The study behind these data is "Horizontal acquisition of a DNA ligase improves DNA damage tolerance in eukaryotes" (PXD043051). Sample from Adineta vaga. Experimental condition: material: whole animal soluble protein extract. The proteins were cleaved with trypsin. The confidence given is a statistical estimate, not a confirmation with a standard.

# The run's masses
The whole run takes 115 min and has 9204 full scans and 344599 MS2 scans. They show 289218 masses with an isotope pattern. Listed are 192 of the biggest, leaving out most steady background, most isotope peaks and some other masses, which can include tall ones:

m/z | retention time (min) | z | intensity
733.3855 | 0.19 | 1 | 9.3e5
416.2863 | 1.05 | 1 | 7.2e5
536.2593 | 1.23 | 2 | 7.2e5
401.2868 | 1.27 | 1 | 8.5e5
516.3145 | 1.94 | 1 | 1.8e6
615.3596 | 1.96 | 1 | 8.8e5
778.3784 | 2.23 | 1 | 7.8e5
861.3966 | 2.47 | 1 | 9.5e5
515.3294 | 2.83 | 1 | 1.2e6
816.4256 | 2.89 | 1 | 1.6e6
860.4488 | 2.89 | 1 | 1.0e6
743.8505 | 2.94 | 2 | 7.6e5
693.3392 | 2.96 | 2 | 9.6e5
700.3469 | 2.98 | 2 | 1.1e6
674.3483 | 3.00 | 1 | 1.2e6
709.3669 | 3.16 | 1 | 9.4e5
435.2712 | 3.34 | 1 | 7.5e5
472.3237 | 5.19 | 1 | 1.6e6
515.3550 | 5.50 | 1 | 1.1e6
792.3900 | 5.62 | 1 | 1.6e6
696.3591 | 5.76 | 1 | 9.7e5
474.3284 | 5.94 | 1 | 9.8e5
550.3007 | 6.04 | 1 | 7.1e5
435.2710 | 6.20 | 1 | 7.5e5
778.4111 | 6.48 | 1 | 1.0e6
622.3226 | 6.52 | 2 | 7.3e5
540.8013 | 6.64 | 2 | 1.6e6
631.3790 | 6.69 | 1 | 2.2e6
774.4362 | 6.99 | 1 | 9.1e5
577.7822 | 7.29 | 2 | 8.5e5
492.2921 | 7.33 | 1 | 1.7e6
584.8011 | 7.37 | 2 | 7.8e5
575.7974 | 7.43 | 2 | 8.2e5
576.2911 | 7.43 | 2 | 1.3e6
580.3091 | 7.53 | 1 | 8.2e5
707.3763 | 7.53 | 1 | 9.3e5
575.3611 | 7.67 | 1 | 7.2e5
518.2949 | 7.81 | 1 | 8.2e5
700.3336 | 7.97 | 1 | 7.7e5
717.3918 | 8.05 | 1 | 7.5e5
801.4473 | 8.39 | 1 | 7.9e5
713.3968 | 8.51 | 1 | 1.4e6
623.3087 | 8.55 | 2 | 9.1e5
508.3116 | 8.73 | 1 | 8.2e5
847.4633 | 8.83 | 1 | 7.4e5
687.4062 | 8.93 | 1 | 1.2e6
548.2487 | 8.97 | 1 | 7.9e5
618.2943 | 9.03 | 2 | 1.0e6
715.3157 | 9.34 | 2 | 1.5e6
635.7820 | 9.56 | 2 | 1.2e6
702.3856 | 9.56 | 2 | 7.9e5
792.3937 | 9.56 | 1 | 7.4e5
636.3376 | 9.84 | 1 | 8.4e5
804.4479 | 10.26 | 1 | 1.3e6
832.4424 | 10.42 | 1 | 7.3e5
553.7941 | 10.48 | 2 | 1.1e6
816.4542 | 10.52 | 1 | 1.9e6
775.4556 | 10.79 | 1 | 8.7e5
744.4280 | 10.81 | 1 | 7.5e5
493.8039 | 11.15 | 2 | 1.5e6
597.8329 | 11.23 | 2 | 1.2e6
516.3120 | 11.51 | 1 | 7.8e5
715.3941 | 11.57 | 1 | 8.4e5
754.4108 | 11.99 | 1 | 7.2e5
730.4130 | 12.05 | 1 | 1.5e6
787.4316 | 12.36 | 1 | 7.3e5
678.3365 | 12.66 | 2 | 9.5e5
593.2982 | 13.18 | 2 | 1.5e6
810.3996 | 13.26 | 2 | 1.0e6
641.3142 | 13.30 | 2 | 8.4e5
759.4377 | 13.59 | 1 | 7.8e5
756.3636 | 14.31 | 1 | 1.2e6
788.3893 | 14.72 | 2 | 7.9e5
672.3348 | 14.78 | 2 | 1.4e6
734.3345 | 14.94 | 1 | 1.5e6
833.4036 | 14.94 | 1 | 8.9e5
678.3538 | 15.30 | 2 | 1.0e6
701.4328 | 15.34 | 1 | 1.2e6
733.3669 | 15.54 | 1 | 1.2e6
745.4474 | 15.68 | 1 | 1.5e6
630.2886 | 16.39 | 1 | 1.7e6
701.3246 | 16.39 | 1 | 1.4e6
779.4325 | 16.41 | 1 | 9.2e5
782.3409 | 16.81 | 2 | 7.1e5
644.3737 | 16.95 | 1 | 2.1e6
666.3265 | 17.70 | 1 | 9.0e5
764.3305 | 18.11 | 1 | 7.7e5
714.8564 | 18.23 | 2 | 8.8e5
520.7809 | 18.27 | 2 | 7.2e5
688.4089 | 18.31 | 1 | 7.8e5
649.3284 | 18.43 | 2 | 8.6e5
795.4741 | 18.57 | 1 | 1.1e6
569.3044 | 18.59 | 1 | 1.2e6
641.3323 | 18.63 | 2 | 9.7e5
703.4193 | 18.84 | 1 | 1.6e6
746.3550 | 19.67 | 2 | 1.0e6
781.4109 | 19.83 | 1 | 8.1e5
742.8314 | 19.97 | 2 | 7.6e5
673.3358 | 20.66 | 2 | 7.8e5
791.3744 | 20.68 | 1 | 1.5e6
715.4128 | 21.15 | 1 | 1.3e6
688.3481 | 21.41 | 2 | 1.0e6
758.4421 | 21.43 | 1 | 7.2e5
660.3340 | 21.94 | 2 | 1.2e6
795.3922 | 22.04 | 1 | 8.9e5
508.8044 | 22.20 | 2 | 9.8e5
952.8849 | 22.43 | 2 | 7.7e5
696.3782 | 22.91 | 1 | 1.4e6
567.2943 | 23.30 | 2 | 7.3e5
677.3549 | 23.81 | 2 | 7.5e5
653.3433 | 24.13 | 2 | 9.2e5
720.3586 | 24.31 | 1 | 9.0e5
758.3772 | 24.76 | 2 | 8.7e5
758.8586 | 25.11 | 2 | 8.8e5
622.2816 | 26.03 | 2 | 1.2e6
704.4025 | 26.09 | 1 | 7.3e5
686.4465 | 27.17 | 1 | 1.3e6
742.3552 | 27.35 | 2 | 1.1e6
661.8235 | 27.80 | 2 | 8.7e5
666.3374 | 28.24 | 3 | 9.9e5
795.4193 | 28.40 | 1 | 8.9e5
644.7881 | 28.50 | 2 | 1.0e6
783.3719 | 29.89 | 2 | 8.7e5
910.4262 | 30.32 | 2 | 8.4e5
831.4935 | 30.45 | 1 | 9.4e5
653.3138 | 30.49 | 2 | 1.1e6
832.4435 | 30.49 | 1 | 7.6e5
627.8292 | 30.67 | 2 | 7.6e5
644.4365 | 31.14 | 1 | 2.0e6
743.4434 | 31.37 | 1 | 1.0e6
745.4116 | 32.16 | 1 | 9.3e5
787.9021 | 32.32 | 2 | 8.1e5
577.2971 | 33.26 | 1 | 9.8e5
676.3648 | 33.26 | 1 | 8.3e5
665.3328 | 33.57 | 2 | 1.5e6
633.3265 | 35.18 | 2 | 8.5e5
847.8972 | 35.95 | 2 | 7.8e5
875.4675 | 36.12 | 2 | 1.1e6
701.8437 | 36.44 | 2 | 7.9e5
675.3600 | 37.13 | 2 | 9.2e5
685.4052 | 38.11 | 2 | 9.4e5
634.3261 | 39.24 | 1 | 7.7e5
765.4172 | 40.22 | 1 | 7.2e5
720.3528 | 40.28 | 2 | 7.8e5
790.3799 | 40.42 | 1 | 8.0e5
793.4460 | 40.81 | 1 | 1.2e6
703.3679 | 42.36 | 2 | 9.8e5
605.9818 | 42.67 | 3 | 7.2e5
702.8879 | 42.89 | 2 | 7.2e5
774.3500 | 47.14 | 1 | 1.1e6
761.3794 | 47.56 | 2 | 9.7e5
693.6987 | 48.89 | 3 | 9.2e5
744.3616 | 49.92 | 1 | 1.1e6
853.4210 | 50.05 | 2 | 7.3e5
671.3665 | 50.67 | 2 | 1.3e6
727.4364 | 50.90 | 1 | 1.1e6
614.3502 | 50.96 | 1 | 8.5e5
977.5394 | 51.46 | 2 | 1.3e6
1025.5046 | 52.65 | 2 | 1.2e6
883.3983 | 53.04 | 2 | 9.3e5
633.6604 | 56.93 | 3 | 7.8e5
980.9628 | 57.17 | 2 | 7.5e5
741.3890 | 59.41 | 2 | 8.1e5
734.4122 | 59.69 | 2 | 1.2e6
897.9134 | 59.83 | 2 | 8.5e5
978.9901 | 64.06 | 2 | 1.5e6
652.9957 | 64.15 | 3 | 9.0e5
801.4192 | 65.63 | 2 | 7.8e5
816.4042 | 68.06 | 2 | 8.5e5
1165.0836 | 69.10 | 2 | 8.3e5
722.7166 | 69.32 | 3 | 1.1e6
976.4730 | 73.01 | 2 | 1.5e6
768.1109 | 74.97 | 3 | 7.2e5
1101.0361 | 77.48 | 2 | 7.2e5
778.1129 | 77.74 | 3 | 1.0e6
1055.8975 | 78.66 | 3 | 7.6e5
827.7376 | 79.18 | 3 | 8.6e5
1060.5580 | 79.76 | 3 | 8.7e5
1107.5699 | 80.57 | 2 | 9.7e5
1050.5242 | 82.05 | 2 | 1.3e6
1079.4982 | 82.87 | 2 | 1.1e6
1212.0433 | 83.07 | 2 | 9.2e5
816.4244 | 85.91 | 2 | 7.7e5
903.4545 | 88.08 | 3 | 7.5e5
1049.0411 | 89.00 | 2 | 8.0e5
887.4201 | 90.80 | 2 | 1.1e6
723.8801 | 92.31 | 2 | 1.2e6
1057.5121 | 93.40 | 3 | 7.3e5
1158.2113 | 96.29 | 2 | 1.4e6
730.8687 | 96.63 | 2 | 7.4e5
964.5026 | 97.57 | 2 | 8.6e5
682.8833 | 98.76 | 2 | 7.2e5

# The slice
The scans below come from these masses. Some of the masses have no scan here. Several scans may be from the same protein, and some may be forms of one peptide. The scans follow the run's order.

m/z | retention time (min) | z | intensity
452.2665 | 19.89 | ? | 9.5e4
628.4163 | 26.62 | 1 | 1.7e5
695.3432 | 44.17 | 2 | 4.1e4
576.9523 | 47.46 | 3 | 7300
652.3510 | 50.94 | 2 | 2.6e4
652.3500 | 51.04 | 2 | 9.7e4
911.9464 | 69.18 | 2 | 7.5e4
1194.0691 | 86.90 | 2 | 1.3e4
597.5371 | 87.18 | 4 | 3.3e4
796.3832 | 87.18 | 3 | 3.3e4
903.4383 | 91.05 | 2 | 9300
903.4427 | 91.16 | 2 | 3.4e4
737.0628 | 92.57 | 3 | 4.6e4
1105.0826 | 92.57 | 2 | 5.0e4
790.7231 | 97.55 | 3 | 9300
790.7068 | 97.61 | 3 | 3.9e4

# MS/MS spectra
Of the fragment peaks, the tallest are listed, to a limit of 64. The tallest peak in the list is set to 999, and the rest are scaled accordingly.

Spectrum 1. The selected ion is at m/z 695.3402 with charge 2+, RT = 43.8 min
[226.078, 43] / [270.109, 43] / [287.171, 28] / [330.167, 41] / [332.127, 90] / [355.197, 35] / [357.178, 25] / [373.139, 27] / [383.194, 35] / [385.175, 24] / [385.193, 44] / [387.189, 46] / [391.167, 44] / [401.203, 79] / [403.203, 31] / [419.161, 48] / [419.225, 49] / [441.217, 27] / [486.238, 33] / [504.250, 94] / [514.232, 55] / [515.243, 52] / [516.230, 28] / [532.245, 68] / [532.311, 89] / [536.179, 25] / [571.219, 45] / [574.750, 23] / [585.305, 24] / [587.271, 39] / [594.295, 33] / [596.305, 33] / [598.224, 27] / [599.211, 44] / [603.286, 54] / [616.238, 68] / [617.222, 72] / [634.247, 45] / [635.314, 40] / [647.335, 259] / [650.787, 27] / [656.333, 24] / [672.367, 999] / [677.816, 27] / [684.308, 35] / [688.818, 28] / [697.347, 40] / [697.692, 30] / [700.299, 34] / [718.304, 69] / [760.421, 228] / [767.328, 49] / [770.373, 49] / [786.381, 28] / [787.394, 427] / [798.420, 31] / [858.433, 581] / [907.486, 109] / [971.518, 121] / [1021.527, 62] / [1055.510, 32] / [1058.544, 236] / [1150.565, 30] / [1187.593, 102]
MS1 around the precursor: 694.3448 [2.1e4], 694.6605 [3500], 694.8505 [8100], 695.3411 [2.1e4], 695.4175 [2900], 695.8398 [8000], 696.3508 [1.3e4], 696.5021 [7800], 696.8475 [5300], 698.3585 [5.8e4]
Candidates:
#1 MAESLADPSAEIR, probability 0.99
Interpreted peaks: {"330.167": "int(ESL)", "332.127": "b3", "385.175": "int(PSAE)", "385.193": "y7-H2O^2", "387.189": "int(SLAD)", "391.167": "a4", "401.203": "int(AESL)", "419.161": "b4", "504.250": "a5", "514.232": "b5-H2O", "532.245": "b5", "585.305": "y11-H2O^2", "594.295": "y11^2", "603.286": "b6", "672.367": "y6", "700.299": "b7-H2O", "718.304": "b7", "770.373": "y7-NH3", "787.394": "y7", "858.433": "y8", "971.518": "y9", "1058.544": "y10", "1187.593": "y11"}

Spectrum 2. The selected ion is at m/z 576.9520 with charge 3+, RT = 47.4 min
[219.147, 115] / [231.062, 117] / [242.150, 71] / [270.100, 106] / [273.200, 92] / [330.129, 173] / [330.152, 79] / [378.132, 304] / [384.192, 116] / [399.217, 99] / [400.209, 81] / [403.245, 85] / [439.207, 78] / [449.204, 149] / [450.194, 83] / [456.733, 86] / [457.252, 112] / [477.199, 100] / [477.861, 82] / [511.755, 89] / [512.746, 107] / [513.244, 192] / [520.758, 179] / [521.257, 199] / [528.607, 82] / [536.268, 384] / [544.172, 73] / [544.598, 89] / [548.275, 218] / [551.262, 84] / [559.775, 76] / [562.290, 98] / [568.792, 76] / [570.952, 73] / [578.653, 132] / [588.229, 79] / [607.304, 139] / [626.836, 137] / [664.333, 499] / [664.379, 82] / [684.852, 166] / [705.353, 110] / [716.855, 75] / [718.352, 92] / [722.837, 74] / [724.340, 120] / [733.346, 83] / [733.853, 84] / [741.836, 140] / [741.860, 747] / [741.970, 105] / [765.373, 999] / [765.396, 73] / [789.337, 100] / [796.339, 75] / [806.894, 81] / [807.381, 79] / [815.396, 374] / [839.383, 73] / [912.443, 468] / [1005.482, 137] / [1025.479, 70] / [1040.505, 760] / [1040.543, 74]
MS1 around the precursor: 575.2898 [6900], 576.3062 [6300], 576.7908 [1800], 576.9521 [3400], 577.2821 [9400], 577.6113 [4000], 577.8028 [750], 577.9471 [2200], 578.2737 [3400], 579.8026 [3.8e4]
Candidates:
#1 VFDDVIQFTGAHSHR, probability 0.99
Interpreted peaks: {"219.147": "a2", "231.062": "int(DD)", "242.150": "int(IQ)", "330.129": "int(DDV)", "378.132": "int(FDD)", "399.217": "y3", "449.204": "a4", "456.733": "y8^2", "477.199": "b4", "511.755": "y9-H2O^2", "520.758": "y9^2", "521.257": "y9^2 M+1", "536.268": "y4", "568.792": "y10-NH3^2", "570.952": "prec-H2O^3", "607.304": "y5", "626.836": "y11^2", "664.333": "y6", "733.346": "y13-NH3^2", "733.853": "y13-NH3^2 M+1", "741.860": "y13^2", "765.373": "y7", "806.894": "y14-NH3^2", "815.396": "y14^2", "912.443": "y8", "1040.505": "y9"}

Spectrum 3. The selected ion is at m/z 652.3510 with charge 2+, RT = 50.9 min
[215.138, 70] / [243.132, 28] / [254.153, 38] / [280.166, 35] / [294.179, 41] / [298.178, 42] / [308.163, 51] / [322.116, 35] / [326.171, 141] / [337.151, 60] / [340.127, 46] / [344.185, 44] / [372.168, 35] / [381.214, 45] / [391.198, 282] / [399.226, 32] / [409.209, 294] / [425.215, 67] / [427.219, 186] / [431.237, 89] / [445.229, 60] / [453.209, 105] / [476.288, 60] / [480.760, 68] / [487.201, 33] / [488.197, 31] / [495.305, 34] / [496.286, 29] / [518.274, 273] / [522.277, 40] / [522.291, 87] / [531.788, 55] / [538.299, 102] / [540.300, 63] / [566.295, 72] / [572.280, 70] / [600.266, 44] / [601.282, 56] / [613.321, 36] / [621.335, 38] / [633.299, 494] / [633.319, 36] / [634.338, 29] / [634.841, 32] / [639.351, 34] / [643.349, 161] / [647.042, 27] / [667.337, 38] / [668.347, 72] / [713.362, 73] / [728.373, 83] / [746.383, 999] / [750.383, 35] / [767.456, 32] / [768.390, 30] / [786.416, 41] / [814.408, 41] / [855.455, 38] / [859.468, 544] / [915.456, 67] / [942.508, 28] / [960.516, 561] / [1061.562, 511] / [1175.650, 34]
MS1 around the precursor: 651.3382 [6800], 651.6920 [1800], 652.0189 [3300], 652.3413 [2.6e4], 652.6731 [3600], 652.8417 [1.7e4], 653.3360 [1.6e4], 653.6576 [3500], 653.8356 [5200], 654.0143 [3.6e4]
Candidates:
#1 ELTTILDSHFK, probability 0.99
Interpreted peaks: {"215.138": "a2", "243.132": "b2", "294.179": "y2", "322.116": "int(DSH-H2O)", "326.171": "b3-H2O", "340.127": "int(DSH)", "344.185": "b3", "372.168": "int(SHF)", "427.219": "b4-H2O", "431.237": "y3", "445.229": "b4", "453.209": "int(LDSH)", "480.760": "y8^2", "518.274": "y4", "522.277": "y9-H2O^2", "540.300": "b5-H2O", "633.299": "y5", "643.349": "prec-H2O^2", "728.373": "y6-H2O", "746.383": "y6", "786.416": "b7", "855.455": "b8-H2O", "859.468": "y7", "942.508": "y8-H2O", "960.516": "y8", "1061.562": "y9"}

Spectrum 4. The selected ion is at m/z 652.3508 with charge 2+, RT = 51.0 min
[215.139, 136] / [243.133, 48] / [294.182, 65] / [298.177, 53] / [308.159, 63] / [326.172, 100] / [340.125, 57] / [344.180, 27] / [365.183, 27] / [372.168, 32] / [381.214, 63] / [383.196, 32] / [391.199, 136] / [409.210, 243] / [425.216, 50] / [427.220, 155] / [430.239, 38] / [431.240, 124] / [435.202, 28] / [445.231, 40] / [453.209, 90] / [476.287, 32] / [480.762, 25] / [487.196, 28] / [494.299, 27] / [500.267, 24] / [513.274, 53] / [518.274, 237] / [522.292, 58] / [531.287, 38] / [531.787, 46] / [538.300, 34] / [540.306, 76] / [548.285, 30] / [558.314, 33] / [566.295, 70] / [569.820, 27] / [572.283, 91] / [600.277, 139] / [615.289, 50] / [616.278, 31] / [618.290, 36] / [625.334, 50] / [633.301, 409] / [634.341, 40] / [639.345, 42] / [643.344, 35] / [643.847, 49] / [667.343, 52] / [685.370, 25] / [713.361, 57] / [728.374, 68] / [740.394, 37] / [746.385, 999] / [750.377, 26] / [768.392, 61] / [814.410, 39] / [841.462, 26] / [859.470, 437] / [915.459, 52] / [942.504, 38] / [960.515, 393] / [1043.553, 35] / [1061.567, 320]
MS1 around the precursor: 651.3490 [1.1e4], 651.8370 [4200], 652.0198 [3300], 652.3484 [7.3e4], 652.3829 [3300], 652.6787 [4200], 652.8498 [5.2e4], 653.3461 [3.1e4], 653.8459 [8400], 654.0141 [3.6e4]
Same precursor as scan 3 and at about the same time. The peaks in common include that scan's y3, y4, y5, y6, y7, y8, y8^2 and y9.
Candidates:
#1 ELTTILDSHFK, probability 0.99
Interpreted peaks: {"215.139": "a2", "243.133": "b2", "294.182": "y2", "326.172": "b3-H2O", "340.125": "int(DSH)", "344.180": "b3", "365.183": "y6-NH3^2", "372.168": "int(SHF)", "427.220": "b4-H2O", "430.239": "y7^2", "431.240": "y3", "445.231": "b4", "453.209": "int(LDSH)", "480.762": "y8^2", "487.196": "int(DSHF)", "500.267": "y4-H2O", "518.274": "y4", "531.287": "y9^2", "531.787": "y9^2 M+1", "540.306": "b5-H2O", "558.314": "b5", "615.289": "y5-H2O", "616.278": "y5-NH3", "633.301": "y5", "643.344": "prec-H2O^2", "643.847": "prec-H2O^2 M+1", "728.374": "y6-H2O", "746.385": "y6", "841.462": "y7-H2O", "859.470": "y7", "942.504": "y8-H2O", "960.515": "y8", "1043.553": "y9-H2O", "1061.567": "y9"}

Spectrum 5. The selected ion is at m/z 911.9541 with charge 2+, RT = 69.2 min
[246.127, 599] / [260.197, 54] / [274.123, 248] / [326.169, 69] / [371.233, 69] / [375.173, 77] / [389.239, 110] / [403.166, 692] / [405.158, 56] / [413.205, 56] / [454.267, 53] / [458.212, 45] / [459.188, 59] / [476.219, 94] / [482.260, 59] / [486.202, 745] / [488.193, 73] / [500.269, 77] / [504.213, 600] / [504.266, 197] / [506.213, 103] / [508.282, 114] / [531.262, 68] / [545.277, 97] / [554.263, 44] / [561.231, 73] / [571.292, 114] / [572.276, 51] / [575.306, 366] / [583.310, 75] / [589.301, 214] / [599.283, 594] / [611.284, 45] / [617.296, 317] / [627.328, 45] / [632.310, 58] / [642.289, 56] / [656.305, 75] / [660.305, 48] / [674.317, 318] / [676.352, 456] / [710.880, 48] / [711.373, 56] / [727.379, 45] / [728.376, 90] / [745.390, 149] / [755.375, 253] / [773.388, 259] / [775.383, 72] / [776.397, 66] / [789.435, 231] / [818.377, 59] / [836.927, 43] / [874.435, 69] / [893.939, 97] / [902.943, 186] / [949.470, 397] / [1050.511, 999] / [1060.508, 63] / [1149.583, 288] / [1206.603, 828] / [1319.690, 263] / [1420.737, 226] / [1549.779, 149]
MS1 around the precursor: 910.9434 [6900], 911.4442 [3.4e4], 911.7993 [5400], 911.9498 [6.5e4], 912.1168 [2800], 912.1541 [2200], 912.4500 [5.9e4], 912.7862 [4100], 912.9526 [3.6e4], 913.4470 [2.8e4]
Candidates:
#1 C[+57.0215]IETLGVTC[+57.0215]LTADELK, probability 0.99
Interpreted peaks: {"246.127": "a2", "260.197": "y2", "274.123": "b2", "371.233": "y3-H2O", "375.173": "a3", "389.239": "y3", "403.166": "b3", "476.219": "a4", "486.202": "b4-H2O", "504.213": "b4", "504.266": "y4", "575.306": "y5", "589.301": "a5", "599.283": "b5-H2O", "617.296": "b5", "656.305": "b6-H2O", "674.317": "b6", "676.352": "y6", "745.390": "a7", "755.375": "b7-H2O", "773.388": "b7", "789.435": "y7", "874.435": "b8", "902.943": "prec-H2O^2", "949.470": "y8", "1050.511": "y9", "1149.583": "y10", "1206.603": "y11", "1319.690": "y12", "1420.737": "y13", "1549.779": "y14"}

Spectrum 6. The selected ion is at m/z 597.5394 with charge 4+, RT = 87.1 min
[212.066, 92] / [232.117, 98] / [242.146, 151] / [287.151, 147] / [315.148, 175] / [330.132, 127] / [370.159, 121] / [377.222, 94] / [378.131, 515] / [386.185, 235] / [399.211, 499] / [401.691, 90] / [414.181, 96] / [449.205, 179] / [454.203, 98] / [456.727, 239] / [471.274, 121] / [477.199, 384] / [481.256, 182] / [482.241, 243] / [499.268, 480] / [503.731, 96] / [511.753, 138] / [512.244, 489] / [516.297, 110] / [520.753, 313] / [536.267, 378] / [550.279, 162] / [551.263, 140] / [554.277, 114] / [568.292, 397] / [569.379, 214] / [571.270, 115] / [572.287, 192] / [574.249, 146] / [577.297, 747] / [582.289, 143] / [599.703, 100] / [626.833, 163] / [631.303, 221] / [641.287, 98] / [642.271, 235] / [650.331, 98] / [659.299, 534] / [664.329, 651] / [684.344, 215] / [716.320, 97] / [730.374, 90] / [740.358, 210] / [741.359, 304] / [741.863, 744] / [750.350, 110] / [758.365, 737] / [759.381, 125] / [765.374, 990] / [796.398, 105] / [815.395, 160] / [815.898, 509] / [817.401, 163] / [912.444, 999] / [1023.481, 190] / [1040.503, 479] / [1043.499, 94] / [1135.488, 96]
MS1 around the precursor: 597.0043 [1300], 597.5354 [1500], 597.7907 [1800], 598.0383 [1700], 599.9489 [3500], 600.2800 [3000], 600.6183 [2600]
Relative to scan 2, the neutral mass is about 658.29 Da heavier. Shared peaks include scan 2's y7, y8, y8^2, y9, y9^2, y11^2, y13^2 and y14^2. Moved by the same mass: scan 2's b4 to 1135.488 (b9 here).
Candidates:
#1 QWALC[+57.0215]VFDDVIQFTGAHSHR, probability 0.99
Interpreted peaks: {"287.151": "a2", "315.148": "b2", "330.132": "int(DDV)", "378.131": "int(FDD)", "386.185": "b3", "399.211": "y3", "456.727": "y8^2", "471.274": "a4", "477.199": "int(VFDD)", "481.256": "b4-H2O", "482.241": "b4-NH3", "499.268": "b4", "511.753": "y9-H2O^2", "512.244": "y9-NH3^2", "520.753": "y9^2", "536.267": "y4", "568.292": "y10-H2O^2", "577.297": "y10^2", "626.833": "y11^2", "631.303": "a5", "641.287": "b5-H2O", "642.271": "b5-NH3", "659.299": "b5", "664.329": "y6", "684.344": "y12^2", "730.374": "a6", "740.358": "b6-H2O", "741.863": "y13^2", "758.365": "b6", "765.374": "y7", "815.395": "y14^2", "912.444": "y8", "1023.481": "y9-NH3", "1040.503": "y9", "1135.488": "b9"}

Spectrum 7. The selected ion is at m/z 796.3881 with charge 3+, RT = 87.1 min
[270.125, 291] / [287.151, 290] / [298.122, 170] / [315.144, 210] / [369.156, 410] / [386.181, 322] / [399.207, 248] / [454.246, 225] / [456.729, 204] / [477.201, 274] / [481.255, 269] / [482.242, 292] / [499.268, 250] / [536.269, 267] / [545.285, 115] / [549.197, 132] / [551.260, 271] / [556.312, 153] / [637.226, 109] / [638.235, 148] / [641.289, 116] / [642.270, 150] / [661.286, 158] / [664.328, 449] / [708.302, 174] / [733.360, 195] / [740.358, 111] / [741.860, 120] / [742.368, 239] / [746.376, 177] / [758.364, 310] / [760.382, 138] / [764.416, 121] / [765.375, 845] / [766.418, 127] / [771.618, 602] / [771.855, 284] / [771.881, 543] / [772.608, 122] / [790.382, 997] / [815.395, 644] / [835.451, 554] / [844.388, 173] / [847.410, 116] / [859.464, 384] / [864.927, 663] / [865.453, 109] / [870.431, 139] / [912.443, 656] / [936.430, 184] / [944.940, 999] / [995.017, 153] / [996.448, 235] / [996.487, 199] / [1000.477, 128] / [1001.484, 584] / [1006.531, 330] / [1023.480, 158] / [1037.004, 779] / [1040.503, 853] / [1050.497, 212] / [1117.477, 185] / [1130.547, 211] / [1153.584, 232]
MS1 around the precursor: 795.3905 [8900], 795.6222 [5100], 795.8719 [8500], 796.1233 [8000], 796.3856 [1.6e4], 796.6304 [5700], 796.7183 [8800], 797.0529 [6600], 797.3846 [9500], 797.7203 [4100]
Same neutral mass as scan 6, at another charge and at about the same time. The peaks in common include scan 6's y4, y6, y7, y8, y8^2, y9, y13^2 and y14^2.
Candidates:
#1 QWALC[+57.0215]VFDDVIQFTGAHSHR, probability 0.99
Interpreted peaks: {"287.151": "a2", "298.122": "b2-NH3", "315.144": "b2", "369.156": "b3-NH3", "386.181": "b3", "399.207": "y3", "456.729": "y8^2", "477.201": "int(VFDD)", "481.255": "b4-H2O", "482.242": "b4-NH3", "499.268": "b4", "536.269": "y4", "641.289": "b5-H2O", "642.270": "b5-NH3", "664.328": "y6", "740.358": "b6-H2O", "741.860": "y13^2", "758.364": "b6", "765.375": "y7", "790.382": "prec-H2O^3", "815.395": "y14^2", "864.927": "y15^2", "912.443": "y8", "936.430": "y16-NH3^2", "944.940": "y16^2", "1001.484": "y17^2", "1023.480": "y9-NH3", "1037.004": "y18^2", "1040.503": "y9", "1117.477": "b9-H2O", "1153.584": "y10"}

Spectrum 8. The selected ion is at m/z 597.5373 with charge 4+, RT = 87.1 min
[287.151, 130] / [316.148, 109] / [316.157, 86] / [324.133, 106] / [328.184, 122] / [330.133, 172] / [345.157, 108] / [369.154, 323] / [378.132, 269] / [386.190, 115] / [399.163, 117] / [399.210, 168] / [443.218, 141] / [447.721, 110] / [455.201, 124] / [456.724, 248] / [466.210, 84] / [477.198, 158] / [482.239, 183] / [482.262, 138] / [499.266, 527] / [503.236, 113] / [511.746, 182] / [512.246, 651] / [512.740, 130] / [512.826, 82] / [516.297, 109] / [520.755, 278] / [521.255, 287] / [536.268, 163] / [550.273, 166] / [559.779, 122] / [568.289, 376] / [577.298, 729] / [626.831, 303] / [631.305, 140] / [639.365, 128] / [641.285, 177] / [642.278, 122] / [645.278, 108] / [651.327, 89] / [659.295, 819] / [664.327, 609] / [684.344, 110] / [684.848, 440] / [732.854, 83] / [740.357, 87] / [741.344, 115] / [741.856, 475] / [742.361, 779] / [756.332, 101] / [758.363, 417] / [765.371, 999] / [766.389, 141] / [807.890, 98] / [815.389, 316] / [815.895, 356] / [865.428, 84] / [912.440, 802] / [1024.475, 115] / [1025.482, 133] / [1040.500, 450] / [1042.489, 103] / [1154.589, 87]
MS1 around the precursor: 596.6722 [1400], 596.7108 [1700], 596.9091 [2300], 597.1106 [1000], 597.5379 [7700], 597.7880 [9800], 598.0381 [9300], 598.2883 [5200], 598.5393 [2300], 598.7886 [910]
The same precursor as scan 6 and at about the same time. Recurring here: that scan's y8^2, y9, y9^2, y10^2, y11^2, y12^2, y13^2 and y14^2.
Candidates:
#1 QWALC[+57.0215]VFDDVIQFTGAHSHR, probability 0.99
Interpreted peaks: {"287.151": "a2", "328.184": "int(DVI)", "345.157": "int(ALC[+57.0215])", "369.154": "b3-NH3", "378.132": "int(FDD)", "399.210": "y3", "447.721": "y8-H2O^2", "456.724": "y8^2", "477.198": "int(VFDD)", "482.239": "b4-NH3", "499.266": "b4", "511.746": "y9-H2O^2", "512.246": "y9-NH3^2", "520.755": "y9^2", "521.255": "y9^2 M+1", "536.268": "y4", "568.289": "y10-H2O^2", "577.298": "y10^2", "626.831": "y11^2", "631.305": "a5", "641.285": "b5-H2O", "642.278": "b5-NH3", "659.295": "b5", "664.327": "y6", "684.344": "y12^2", "732.854": "y13-H2O^2", "740.357": "b6-H2O", "741.344": "b6-NH3", "741.856": "y13^2", "742.361": "y13^2 M+1", "758.363": "b6", "765.371": "y7", "815.389": "y14^2", "815.895": "y14^2 M+1", "912.440": "y8", "1040.500": "y9"}

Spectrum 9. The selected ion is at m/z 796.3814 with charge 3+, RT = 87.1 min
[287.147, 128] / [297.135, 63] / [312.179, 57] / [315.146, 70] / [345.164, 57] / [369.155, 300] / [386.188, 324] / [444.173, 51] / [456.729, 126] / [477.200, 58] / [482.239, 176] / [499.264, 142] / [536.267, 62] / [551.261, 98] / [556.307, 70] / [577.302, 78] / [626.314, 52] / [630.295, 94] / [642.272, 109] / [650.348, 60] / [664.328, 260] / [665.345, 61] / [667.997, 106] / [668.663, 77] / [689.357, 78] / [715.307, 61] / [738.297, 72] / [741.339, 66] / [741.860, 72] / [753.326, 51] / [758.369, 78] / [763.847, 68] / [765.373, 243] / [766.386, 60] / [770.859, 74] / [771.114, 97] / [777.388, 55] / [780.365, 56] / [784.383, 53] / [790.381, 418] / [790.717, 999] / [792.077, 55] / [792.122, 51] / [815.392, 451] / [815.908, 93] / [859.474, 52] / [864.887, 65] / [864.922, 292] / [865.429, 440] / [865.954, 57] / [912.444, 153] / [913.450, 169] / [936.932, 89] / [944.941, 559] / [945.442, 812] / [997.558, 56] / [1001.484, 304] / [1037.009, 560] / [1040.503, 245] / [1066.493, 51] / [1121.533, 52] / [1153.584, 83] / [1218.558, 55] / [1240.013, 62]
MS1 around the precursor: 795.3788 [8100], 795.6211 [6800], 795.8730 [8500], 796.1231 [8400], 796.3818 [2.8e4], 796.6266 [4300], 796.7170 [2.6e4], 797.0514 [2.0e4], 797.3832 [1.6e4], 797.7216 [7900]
Same neutral mass as scan 8, at another charge and at about the same time. Recurring here: scan 8's y6, y7, y8, y8^2, y9, y10^2, y13^2 and y14^2.
Candidates:
#1 QWALC[+57.0215]VFDDVIQFTGAHSHR, probability 0.99
Interpreted peaks: {"287.147": "a2", "297.135": "b2-H2O", "312.179": "y2", "315.146": "b2", "369.155": "b3-NH3", "386.188": "b3", "456.729": "y8^2", "477.200": "int(VFDD)", "482.239": "b4-NH3", "499.264": "b4", "536.267": "y4", "577.302": "y10^2", "642.272": "b5-NH3", "664.328": "y6", "667.997": "y17^3", "741.339": "b6-NH3", "741.860": "y13^2", "758.369": "b6", "765.373": "y7", "790.381": "prec-H2O^3", "790.717": "prec-NH3^3", "815.392": "y14^2", "864.922": "y15^2", "865.429": "y15^2 M+1", "912.444": "y8", "913.450": "y8 M+1", "944.941": "y16^2", "945.442": "y16^2 M+1", "1001.484": "y17^2", "1037.009": "y18^2", "1040.503": "y9", "1121.533": "y19-NH3^2", "1153.584": "y10"}

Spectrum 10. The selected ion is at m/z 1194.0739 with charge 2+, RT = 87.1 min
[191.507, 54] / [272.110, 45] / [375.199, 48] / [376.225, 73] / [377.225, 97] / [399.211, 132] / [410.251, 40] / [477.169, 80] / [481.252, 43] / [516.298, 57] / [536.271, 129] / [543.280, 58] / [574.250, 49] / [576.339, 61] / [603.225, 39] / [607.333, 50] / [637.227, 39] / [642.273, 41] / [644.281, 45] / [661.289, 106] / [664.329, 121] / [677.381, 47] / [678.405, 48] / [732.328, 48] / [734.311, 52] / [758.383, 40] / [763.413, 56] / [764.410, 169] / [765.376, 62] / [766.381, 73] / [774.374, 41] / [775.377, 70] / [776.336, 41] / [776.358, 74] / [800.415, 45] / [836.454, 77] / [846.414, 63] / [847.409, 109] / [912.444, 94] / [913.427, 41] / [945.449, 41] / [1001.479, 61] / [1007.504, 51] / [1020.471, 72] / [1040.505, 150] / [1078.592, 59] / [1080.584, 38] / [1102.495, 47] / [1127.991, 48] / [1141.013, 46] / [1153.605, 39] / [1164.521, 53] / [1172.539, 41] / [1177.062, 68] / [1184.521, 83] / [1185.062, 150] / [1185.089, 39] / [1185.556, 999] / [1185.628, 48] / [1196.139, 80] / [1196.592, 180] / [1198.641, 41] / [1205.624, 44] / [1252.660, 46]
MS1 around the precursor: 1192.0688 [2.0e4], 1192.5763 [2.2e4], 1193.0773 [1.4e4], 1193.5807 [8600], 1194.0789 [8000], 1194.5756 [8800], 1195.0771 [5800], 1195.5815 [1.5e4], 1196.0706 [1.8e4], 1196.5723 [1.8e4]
Same neutral mass as scan 6, in a different charge state and at about the same time. The peaks in common include scan 6's y3, y4, y6, y7, y8 and y9.
Candidates:
#1 QWALC[+57.0215]VFDDVIQFTGAHSHR, probability 0.99
Interpreted peaks: {"399.211": "y3", "481.252": "b4-H2O", "536.271": "y4", "642.273": "b5-NH3", "664.329": "y6", "765.376": "y7", "912.444": "y8", "1001.479": "y17^2", "1020.471": "b8", "1040.505": "y9", "1185.062": "prec-H2O^2", "1185.556": "prec-NH3^2", "1252.660": "y11"}

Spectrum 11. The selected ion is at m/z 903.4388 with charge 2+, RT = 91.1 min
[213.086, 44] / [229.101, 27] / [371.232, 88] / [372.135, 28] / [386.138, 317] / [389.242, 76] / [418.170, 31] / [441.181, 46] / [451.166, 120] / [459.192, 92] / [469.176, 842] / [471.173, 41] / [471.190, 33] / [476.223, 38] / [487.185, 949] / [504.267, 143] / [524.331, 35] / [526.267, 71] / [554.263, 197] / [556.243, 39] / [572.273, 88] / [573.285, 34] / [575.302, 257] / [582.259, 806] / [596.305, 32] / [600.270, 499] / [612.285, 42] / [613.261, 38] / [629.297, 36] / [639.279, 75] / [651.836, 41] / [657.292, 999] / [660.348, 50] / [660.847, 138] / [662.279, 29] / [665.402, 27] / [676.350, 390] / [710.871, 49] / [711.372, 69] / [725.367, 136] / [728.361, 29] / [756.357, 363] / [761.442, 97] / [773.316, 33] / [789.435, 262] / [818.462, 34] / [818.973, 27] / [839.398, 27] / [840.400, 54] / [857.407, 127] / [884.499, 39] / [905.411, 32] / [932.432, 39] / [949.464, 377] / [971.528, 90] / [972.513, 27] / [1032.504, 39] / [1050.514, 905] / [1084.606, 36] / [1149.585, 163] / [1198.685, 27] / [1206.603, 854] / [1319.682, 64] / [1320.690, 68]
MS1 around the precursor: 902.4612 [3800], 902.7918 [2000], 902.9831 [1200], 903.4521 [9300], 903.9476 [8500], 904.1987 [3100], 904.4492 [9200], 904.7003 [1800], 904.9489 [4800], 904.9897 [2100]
Against scan 5, the neutral mass is about 17.03 Da lighter. Recurring here: that scan's y5, y6, y7, y8, y9, y10, y11 and y12. Moved by the same mass: that scan's b3 to 386.138, b4 to 487.185, b5 to 600.270, b6 to 657.292, b7 to 756.357.
Candidates:
#1 C[+39.9949]IETLGVTC[+57.0215]LTADELK, probability 0.70
Interpreted peaks: {"229.101": "a2", "371.232": "y3-H2O", "386.138": "b3", "389.242": "y3", "459.192": "a4", "469.176": "b4-H2O", "487.185": "b4", "504.267": "y4", "572.273": "a5", "575.302": "y5", "582.259": "b5-H2O", "600.270": "b5", "629.297": "a6", "639.279": "b6-H2O", "651.836": "y12-NH3^2", "657.292": "b6", "660.348": "y12^2", "676.350": "y6", "710.871": "y13^2", "711.372": "y13^2 M+1", "728.361": "a7", "756.357": "b7", "789.435": "y7", "839.398": "b8-H2O", "857.407": "b8", "932.432": "y8-NH3", "949.464": "y8", "1032.504": "y9-H2O", "1050.514": "y9", "1149.585": "y10", "1206.603": "y11", "1319.682": "y12", "1320.690": "y12 M+1"}

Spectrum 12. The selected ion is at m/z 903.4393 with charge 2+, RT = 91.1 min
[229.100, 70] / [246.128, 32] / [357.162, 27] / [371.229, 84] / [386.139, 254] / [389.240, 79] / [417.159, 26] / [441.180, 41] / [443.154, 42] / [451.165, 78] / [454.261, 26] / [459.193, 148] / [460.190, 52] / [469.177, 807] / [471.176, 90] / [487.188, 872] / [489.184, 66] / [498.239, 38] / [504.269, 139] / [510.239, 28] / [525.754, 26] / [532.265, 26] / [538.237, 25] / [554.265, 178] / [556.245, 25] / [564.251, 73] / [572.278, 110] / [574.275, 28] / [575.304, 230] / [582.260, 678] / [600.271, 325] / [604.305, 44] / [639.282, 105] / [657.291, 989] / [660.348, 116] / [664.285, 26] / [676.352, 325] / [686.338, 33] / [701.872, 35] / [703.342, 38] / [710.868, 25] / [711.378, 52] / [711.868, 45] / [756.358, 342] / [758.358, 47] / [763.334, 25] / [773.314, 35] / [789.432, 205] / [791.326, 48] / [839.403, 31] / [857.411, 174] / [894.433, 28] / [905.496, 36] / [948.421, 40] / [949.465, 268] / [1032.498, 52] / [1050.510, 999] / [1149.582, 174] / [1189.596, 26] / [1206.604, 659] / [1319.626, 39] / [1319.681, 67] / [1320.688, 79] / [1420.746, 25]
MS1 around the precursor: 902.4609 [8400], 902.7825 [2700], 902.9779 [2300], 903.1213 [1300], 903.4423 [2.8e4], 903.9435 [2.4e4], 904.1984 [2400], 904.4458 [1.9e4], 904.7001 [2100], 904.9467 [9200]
Compared with scan 5, this peptide measures about 17.03 Da lighter. The peaks in common include that scan's y6, y7, y8, y9, y10, y11, y12 and y13. Shifted by that mass: that scan's b3 to 386.139, b4 to 487.188, b5 to 600.271, b6 to 657.291, b7 to 756.358.
Candidates:
#1 C[+39.9949]IETLGVTC[+57.0215]LTADELK, probability 0.70
Interpreted peaks: {"229.100": "a2", "371.229": "y3-H2O", "386.139": "b3", "389.240": "y3", "417.159": "int(TADE)", "459.193": "a4", "469.177": "b4-H2O", "487.188": "b4", "504.269": "y4", "525.754": "y9^2", "572.278": "a5", "575.304": "y5", "582.260": "b5-H2O", "600.271": "b5", "639.282": "b6-H2O", "657.291": "b6", "660.348": "y12^2", "676.352": "y6", "701.872": "y13-H2O^2", "710.868": "y13^2", "756.358": "b7", "789.432": "y7", "839.403": "b8-H2O", "857.411": "b8", "894.433": "prec-H2O^2", "949.465": "y8", "1032.498": "y9-H2O", "1050.510": "y9", "1149.582": "y10", "1206.604": "y11", "1319.681": "y12", "1320.688": "y12 M+1", "1420.746": "y13"}

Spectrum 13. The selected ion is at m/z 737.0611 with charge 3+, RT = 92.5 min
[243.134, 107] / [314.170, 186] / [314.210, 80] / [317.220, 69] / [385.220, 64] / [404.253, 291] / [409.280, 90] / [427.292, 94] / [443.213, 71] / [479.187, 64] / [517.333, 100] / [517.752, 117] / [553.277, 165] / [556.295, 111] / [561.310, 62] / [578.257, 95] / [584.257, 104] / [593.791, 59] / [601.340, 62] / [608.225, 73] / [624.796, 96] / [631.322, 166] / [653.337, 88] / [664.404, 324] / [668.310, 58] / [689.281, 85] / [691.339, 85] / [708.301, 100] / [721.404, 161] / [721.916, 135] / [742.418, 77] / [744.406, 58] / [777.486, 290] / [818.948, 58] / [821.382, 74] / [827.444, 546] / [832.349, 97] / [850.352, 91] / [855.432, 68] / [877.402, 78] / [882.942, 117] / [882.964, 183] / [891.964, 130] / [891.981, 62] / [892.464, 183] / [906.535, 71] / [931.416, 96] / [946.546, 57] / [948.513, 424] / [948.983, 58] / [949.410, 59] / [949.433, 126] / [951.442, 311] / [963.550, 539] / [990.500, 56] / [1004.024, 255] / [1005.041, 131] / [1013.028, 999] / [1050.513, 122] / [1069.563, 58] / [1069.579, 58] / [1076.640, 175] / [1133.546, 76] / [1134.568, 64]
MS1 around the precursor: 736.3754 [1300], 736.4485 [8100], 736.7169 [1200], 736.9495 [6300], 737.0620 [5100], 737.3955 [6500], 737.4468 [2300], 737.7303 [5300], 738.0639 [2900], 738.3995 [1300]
Candidates:
#1 AIEIEPDHEVLGELFLSLGK, probability 0.99
Interpreted peaks: {"243.134": "int(IE)", "314.170": "b3", "314.210": "int(LSL)", "317.220": "y3", "404.253": "y4", "479.187": "int(EPDH)", "517.333": "y5", "556.295": "b5", "578.257": "int(PDHEV)", "664.404": "y6", "691.339": "int(PDHEVL)", "721.404": "y13^2", "777.486": "y7", "827.444": "y15^2", "882.964": "y16-H2O^2", "891.964": "y16^2", "892.464": "y16^2 M+1", "906.535": "y8", "948.513": "y17^2", "963.550": "y9", "1004.024": "y18-H2O^2", "1013.028": "y18^2", "1069.579": "y19^2", "1076.640": "y10", "1133.546": "b10"}

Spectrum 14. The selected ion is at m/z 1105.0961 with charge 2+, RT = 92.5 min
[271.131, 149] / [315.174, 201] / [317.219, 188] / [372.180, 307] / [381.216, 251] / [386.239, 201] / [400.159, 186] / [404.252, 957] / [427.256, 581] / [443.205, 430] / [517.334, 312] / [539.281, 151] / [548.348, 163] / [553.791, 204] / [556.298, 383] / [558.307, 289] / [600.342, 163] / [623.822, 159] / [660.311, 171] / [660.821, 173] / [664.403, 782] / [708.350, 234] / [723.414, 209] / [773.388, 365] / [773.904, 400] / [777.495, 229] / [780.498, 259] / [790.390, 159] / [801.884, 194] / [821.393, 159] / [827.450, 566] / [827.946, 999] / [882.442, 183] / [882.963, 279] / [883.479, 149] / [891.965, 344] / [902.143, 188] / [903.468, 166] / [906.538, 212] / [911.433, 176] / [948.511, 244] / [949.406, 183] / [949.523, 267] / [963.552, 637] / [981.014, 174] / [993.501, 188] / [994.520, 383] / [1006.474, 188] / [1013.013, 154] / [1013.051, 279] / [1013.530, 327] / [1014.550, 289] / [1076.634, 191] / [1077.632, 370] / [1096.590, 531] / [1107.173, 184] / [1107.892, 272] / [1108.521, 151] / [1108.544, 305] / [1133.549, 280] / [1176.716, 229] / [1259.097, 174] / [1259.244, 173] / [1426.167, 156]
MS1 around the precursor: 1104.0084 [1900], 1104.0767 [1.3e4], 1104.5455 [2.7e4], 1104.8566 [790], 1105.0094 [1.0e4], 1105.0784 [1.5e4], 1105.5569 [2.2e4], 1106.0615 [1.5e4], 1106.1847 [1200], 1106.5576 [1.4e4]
The same neutral mass as scan 13, in a different charge state and at about the same time. The peaks in common include that scan's y6, y7, y8, y9, y10, y15^2, y16^2 and y17^2.
Candidates:
#1 AIEIEPDHEVLGELFLSLGK, probability 0.99
Interpreted peaks: {"317.219": "y3", "372.180": "int(EIE)", "386.239": "y4-H2O", "404.252": "y4", "427.256": "b4", "517.334": "y5", "556.298": "b5", "623.822": "b11^2", "664.403": "y6", "773.388": "b14^2", "777.495": "y7", "827.450": "y15^2", "827.946": "y15^2 M+1", "882.963": "y16-H2O^2", "891.965": "y16^2", "903.468": "b16^2", "906.538": "y8", "948.511": "y17^2", "963.552": "y9", "994.520": "b18-H2O^2", "1076.634": "y10", "1096.590": "prec-NH3^2", "1133.549": "b10"}

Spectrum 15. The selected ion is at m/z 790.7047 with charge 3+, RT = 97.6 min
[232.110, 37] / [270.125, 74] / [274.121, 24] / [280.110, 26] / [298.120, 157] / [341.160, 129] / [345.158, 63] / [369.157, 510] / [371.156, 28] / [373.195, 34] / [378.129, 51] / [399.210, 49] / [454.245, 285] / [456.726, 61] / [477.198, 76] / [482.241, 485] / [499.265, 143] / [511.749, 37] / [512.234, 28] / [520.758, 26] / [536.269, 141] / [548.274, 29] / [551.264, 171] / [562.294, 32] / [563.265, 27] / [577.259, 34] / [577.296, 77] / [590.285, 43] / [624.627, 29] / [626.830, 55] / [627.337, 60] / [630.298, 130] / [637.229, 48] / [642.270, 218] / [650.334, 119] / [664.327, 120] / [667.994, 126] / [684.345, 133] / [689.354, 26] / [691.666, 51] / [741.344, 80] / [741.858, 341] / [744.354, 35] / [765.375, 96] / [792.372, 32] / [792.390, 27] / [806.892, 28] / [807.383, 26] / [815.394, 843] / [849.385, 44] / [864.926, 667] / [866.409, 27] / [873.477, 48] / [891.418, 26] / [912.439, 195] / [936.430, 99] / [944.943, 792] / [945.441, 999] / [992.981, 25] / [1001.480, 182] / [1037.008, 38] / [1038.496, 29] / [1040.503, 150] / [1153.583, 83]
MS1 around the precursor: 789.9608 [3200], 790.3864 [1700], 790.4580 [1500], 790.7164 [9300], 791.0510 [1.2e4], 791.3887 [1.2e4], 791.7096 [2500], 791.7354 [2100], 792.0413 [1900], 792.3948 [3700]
Against scan 8, this peptide measures about 17.03 Da lighter. Recurring here: scan 8's y8^2, y9, y9^2, y10^2, y11^2, y12^2, y13^2 and y14^2. Moved by the same mass: that scan's b4 to 482.241, b5 to 642.270, b6 to 741.344.
Candidates:
#1 [-17.0265]-QWALC[+57.0215]VFDDVIQFTGAHSHR, probability 0.99
Interpreted peaks: {"270.125": "a2", "274.121": "int(LC[+57.0215])", "280.110": "b2-H2O", "298.120": "b2", "341.160": "a3", "345.158": "int(ALC[+57.0215])", "369.157": "b3", "378.129": "int(FDD)", "399.210": "y3", "454.245": "a4", "456.726": "y8^2", "477.198": "int(VFDD)", "482.241": "b4", "511.749": "y9-H2O^2", "520.758": "y9^2", "536.269": "y4", "577.296": "y10^2", "590.285": "y5-NH3", "626.830": "y11^2", "627.337": "y11^2 M+1", "642.270": "b5", "664.327": "y6", "667.994": "y17^3", "684.345": "y12^2", "691.666": "y18^3", "741.344": "b6", "741.858": "y13^2", "765.375": "y7", "815.394": "y14^2", "864.926": "y15^2", "912.439": "y8", "936.430": "y16-NH3^2", "944.943": "y16^2", "945.441": "y16^2 M+1", "992.981": "y17-NH3^2", "1001.480": "y17^2", "1037.008": "y18^2", "1040.503": "y9", "1153.583": "y10"}

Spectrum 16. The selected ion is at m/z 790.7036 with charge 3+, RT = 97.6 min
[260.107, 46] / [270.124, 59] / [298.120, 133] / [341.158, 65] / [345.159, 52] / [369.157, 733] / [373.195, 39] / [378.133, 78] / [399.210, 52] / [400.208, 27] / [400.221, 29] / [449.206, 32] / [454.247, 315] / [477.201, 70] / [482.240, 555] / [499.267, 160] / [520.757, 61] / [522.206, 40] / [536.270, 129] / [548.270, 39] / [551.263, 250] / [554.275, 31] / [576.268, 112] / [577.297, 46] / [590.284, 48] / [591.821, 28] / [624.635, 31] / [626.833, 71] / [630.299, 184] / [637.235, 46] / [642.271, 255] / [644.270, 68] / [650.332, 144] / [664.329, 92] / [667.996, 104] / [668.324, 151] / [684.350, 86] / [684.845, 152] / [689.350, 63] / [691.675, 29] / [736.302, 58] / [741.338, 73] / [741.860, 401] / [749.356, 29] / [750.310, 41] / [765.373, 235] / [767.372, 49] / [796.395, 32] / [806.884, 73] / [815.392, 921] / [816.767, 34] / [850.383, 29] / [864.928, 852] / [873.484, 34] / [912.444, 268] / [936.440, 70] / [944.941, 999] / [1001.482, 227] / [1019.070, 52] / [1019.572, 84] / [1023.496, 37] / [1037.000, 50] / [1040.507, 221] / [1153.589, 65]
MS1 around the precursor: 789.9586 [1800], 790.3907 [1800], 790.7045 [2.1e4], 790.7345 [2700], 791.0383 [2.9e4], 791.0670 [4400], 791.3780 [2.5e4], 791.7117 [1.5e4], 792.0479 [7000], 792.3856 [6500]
Same precursor as scan 15 and at about the same time. The peaks in common include scan 15's y13^2, y14^2, y15^2, y16^2, y17^2, y17^3, y18^2 and y18^3.
Candidates:
#1 [-17.0265]-QWALC[+57.0215]VFDDVIQFTGAHSHR, probability 0.99
Interpreted peaks: {"260.107": "int(C[+57.0215]V)", "270.124": "a2", "298.120": "b2", "341.158": "a3", "345.159": "int(ALC[+57.0215])", "369.157": "b3", "378.133": "int(FDD)", "399.210": "y3", "454.247": "a4", "477.201": "int(VFDD)", "482.240": "b4", "520.757": "y9^2", "522.206": "int(C[+57.0215]VFD)", "536.270": "y4", "577.297": "y10^2", "590.284": "y5-NH3", "626.833": "y11^2", "642.271": "b5", "664.329": "y6", "667.996": "y17^3", "684.350": "y12^2", "691.675": "y18^3", "741.338": "b6", "741.860": "y13^2", "765.373": "y7", "806.884": "y14-NH3^2", "815.392": "y14^2", "864.928": "y15^2", "912.444": "y8", "936.440": "y16-NH3^2", "944.941": "y16^2", "1001.482": "y17^2", "1037.000": "y18^2", "1040.507": "y9", "1153.589": "y10"}

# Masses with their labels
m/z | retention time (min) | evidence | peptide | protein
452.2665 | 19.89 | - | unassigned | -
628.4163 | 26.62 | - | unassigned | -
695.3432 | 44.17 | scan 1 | MAESLADPSAEIR | IPO4/5-like TPR repeats domain-containing protein (A0A815R0P1)
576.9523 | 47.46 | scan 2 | VFDDVIQFTGAHSHR | IPO4/5-like TPR repeats domain-containing protein (A0A815R0P1)
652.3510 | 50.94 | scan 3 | ELTTILDSHFK | IPO4/5-like TPR repeats domain-containing protein (A0A815R0P1)
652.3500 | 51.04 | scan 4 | ELTTILDSHFK | IPO4/5-like TPR repeats domain-containing protein (A0A815R0P1)
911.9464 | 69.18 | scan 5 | C[+57.0215]IETLGVTC[+57.0215]LTADELK | IPO4/5-like TPR repeats domain-containing protein (A0A815R0P1)
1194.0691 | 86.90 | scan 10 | QWALC[+57.0215]VFDDVIQFTGAHSHR | IPO4/5-like TPR repeats domain-containing protein (A0A815R0P1)
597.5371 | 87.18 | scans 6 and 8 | QWALC[+57.0215]VFDDVIQFTGAHSHR | IPO4/5-like TPR repeats domain-containing protein (A0A815R0P1)
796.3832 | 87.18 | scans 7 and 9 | QWALC[+57.0215]VFDDVIQFTGAHSHR | IPO4/5-like TPR repeats domain-containing protein (A0A815R0P1)
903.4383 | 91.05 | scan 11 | C[+39.9949]IETLGVTC[+57.0215]LTADELK (uncertain) | IPO4/5-like TPR repeats domain-containing protein (A0A815R0P1), if the peptide is right
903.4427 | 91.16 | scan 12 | C[+39.9949]IETLGVTC[+57.0215]LTADELK (uncertain) | IPO4/5-like TPR repeats domain-containing protein (A0A815R0P1), if the peptide is right
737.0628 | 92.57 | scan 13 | AIEIEPDHEVLGELFLSLGK | IPO4/5-like TPR repeats domain-containing protein (A0A815R0P1)
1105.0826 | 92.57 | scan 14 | AIEIEPDHEVLGELFLSLGK | IPO4/5-like TPR repeats domain-containing protein (A0A815R0P1)
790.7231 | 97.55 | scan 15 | [-17.0265]-QWALC[+57.0215]VFDDVIQFTGAHSHR | IPO4/5-like TPR repeats domain-containing protein (A0A815R0P1)
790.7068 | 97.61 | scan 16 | [-17.0265]-QWALC[+57.0215]VFDDVIQFTGAHSHR | IPO4/5-like TPR repeats domain-containing protein (A0A815R0P1)

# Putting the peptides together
- Scans 1, 2, 3, 4, 5, 6, 7, 8, 9, 10, 13, 14, 15 and 16: 6 peptides of IPO4/5-like TPR repeats domain-containing protein (BJG266_LOCUS26840, A0A815R0P1, Adineta steineri). These scans cover residues 758-804, 884-903 and 912-924 of its 1122 residues. Scans 11 and 12 may belong here too.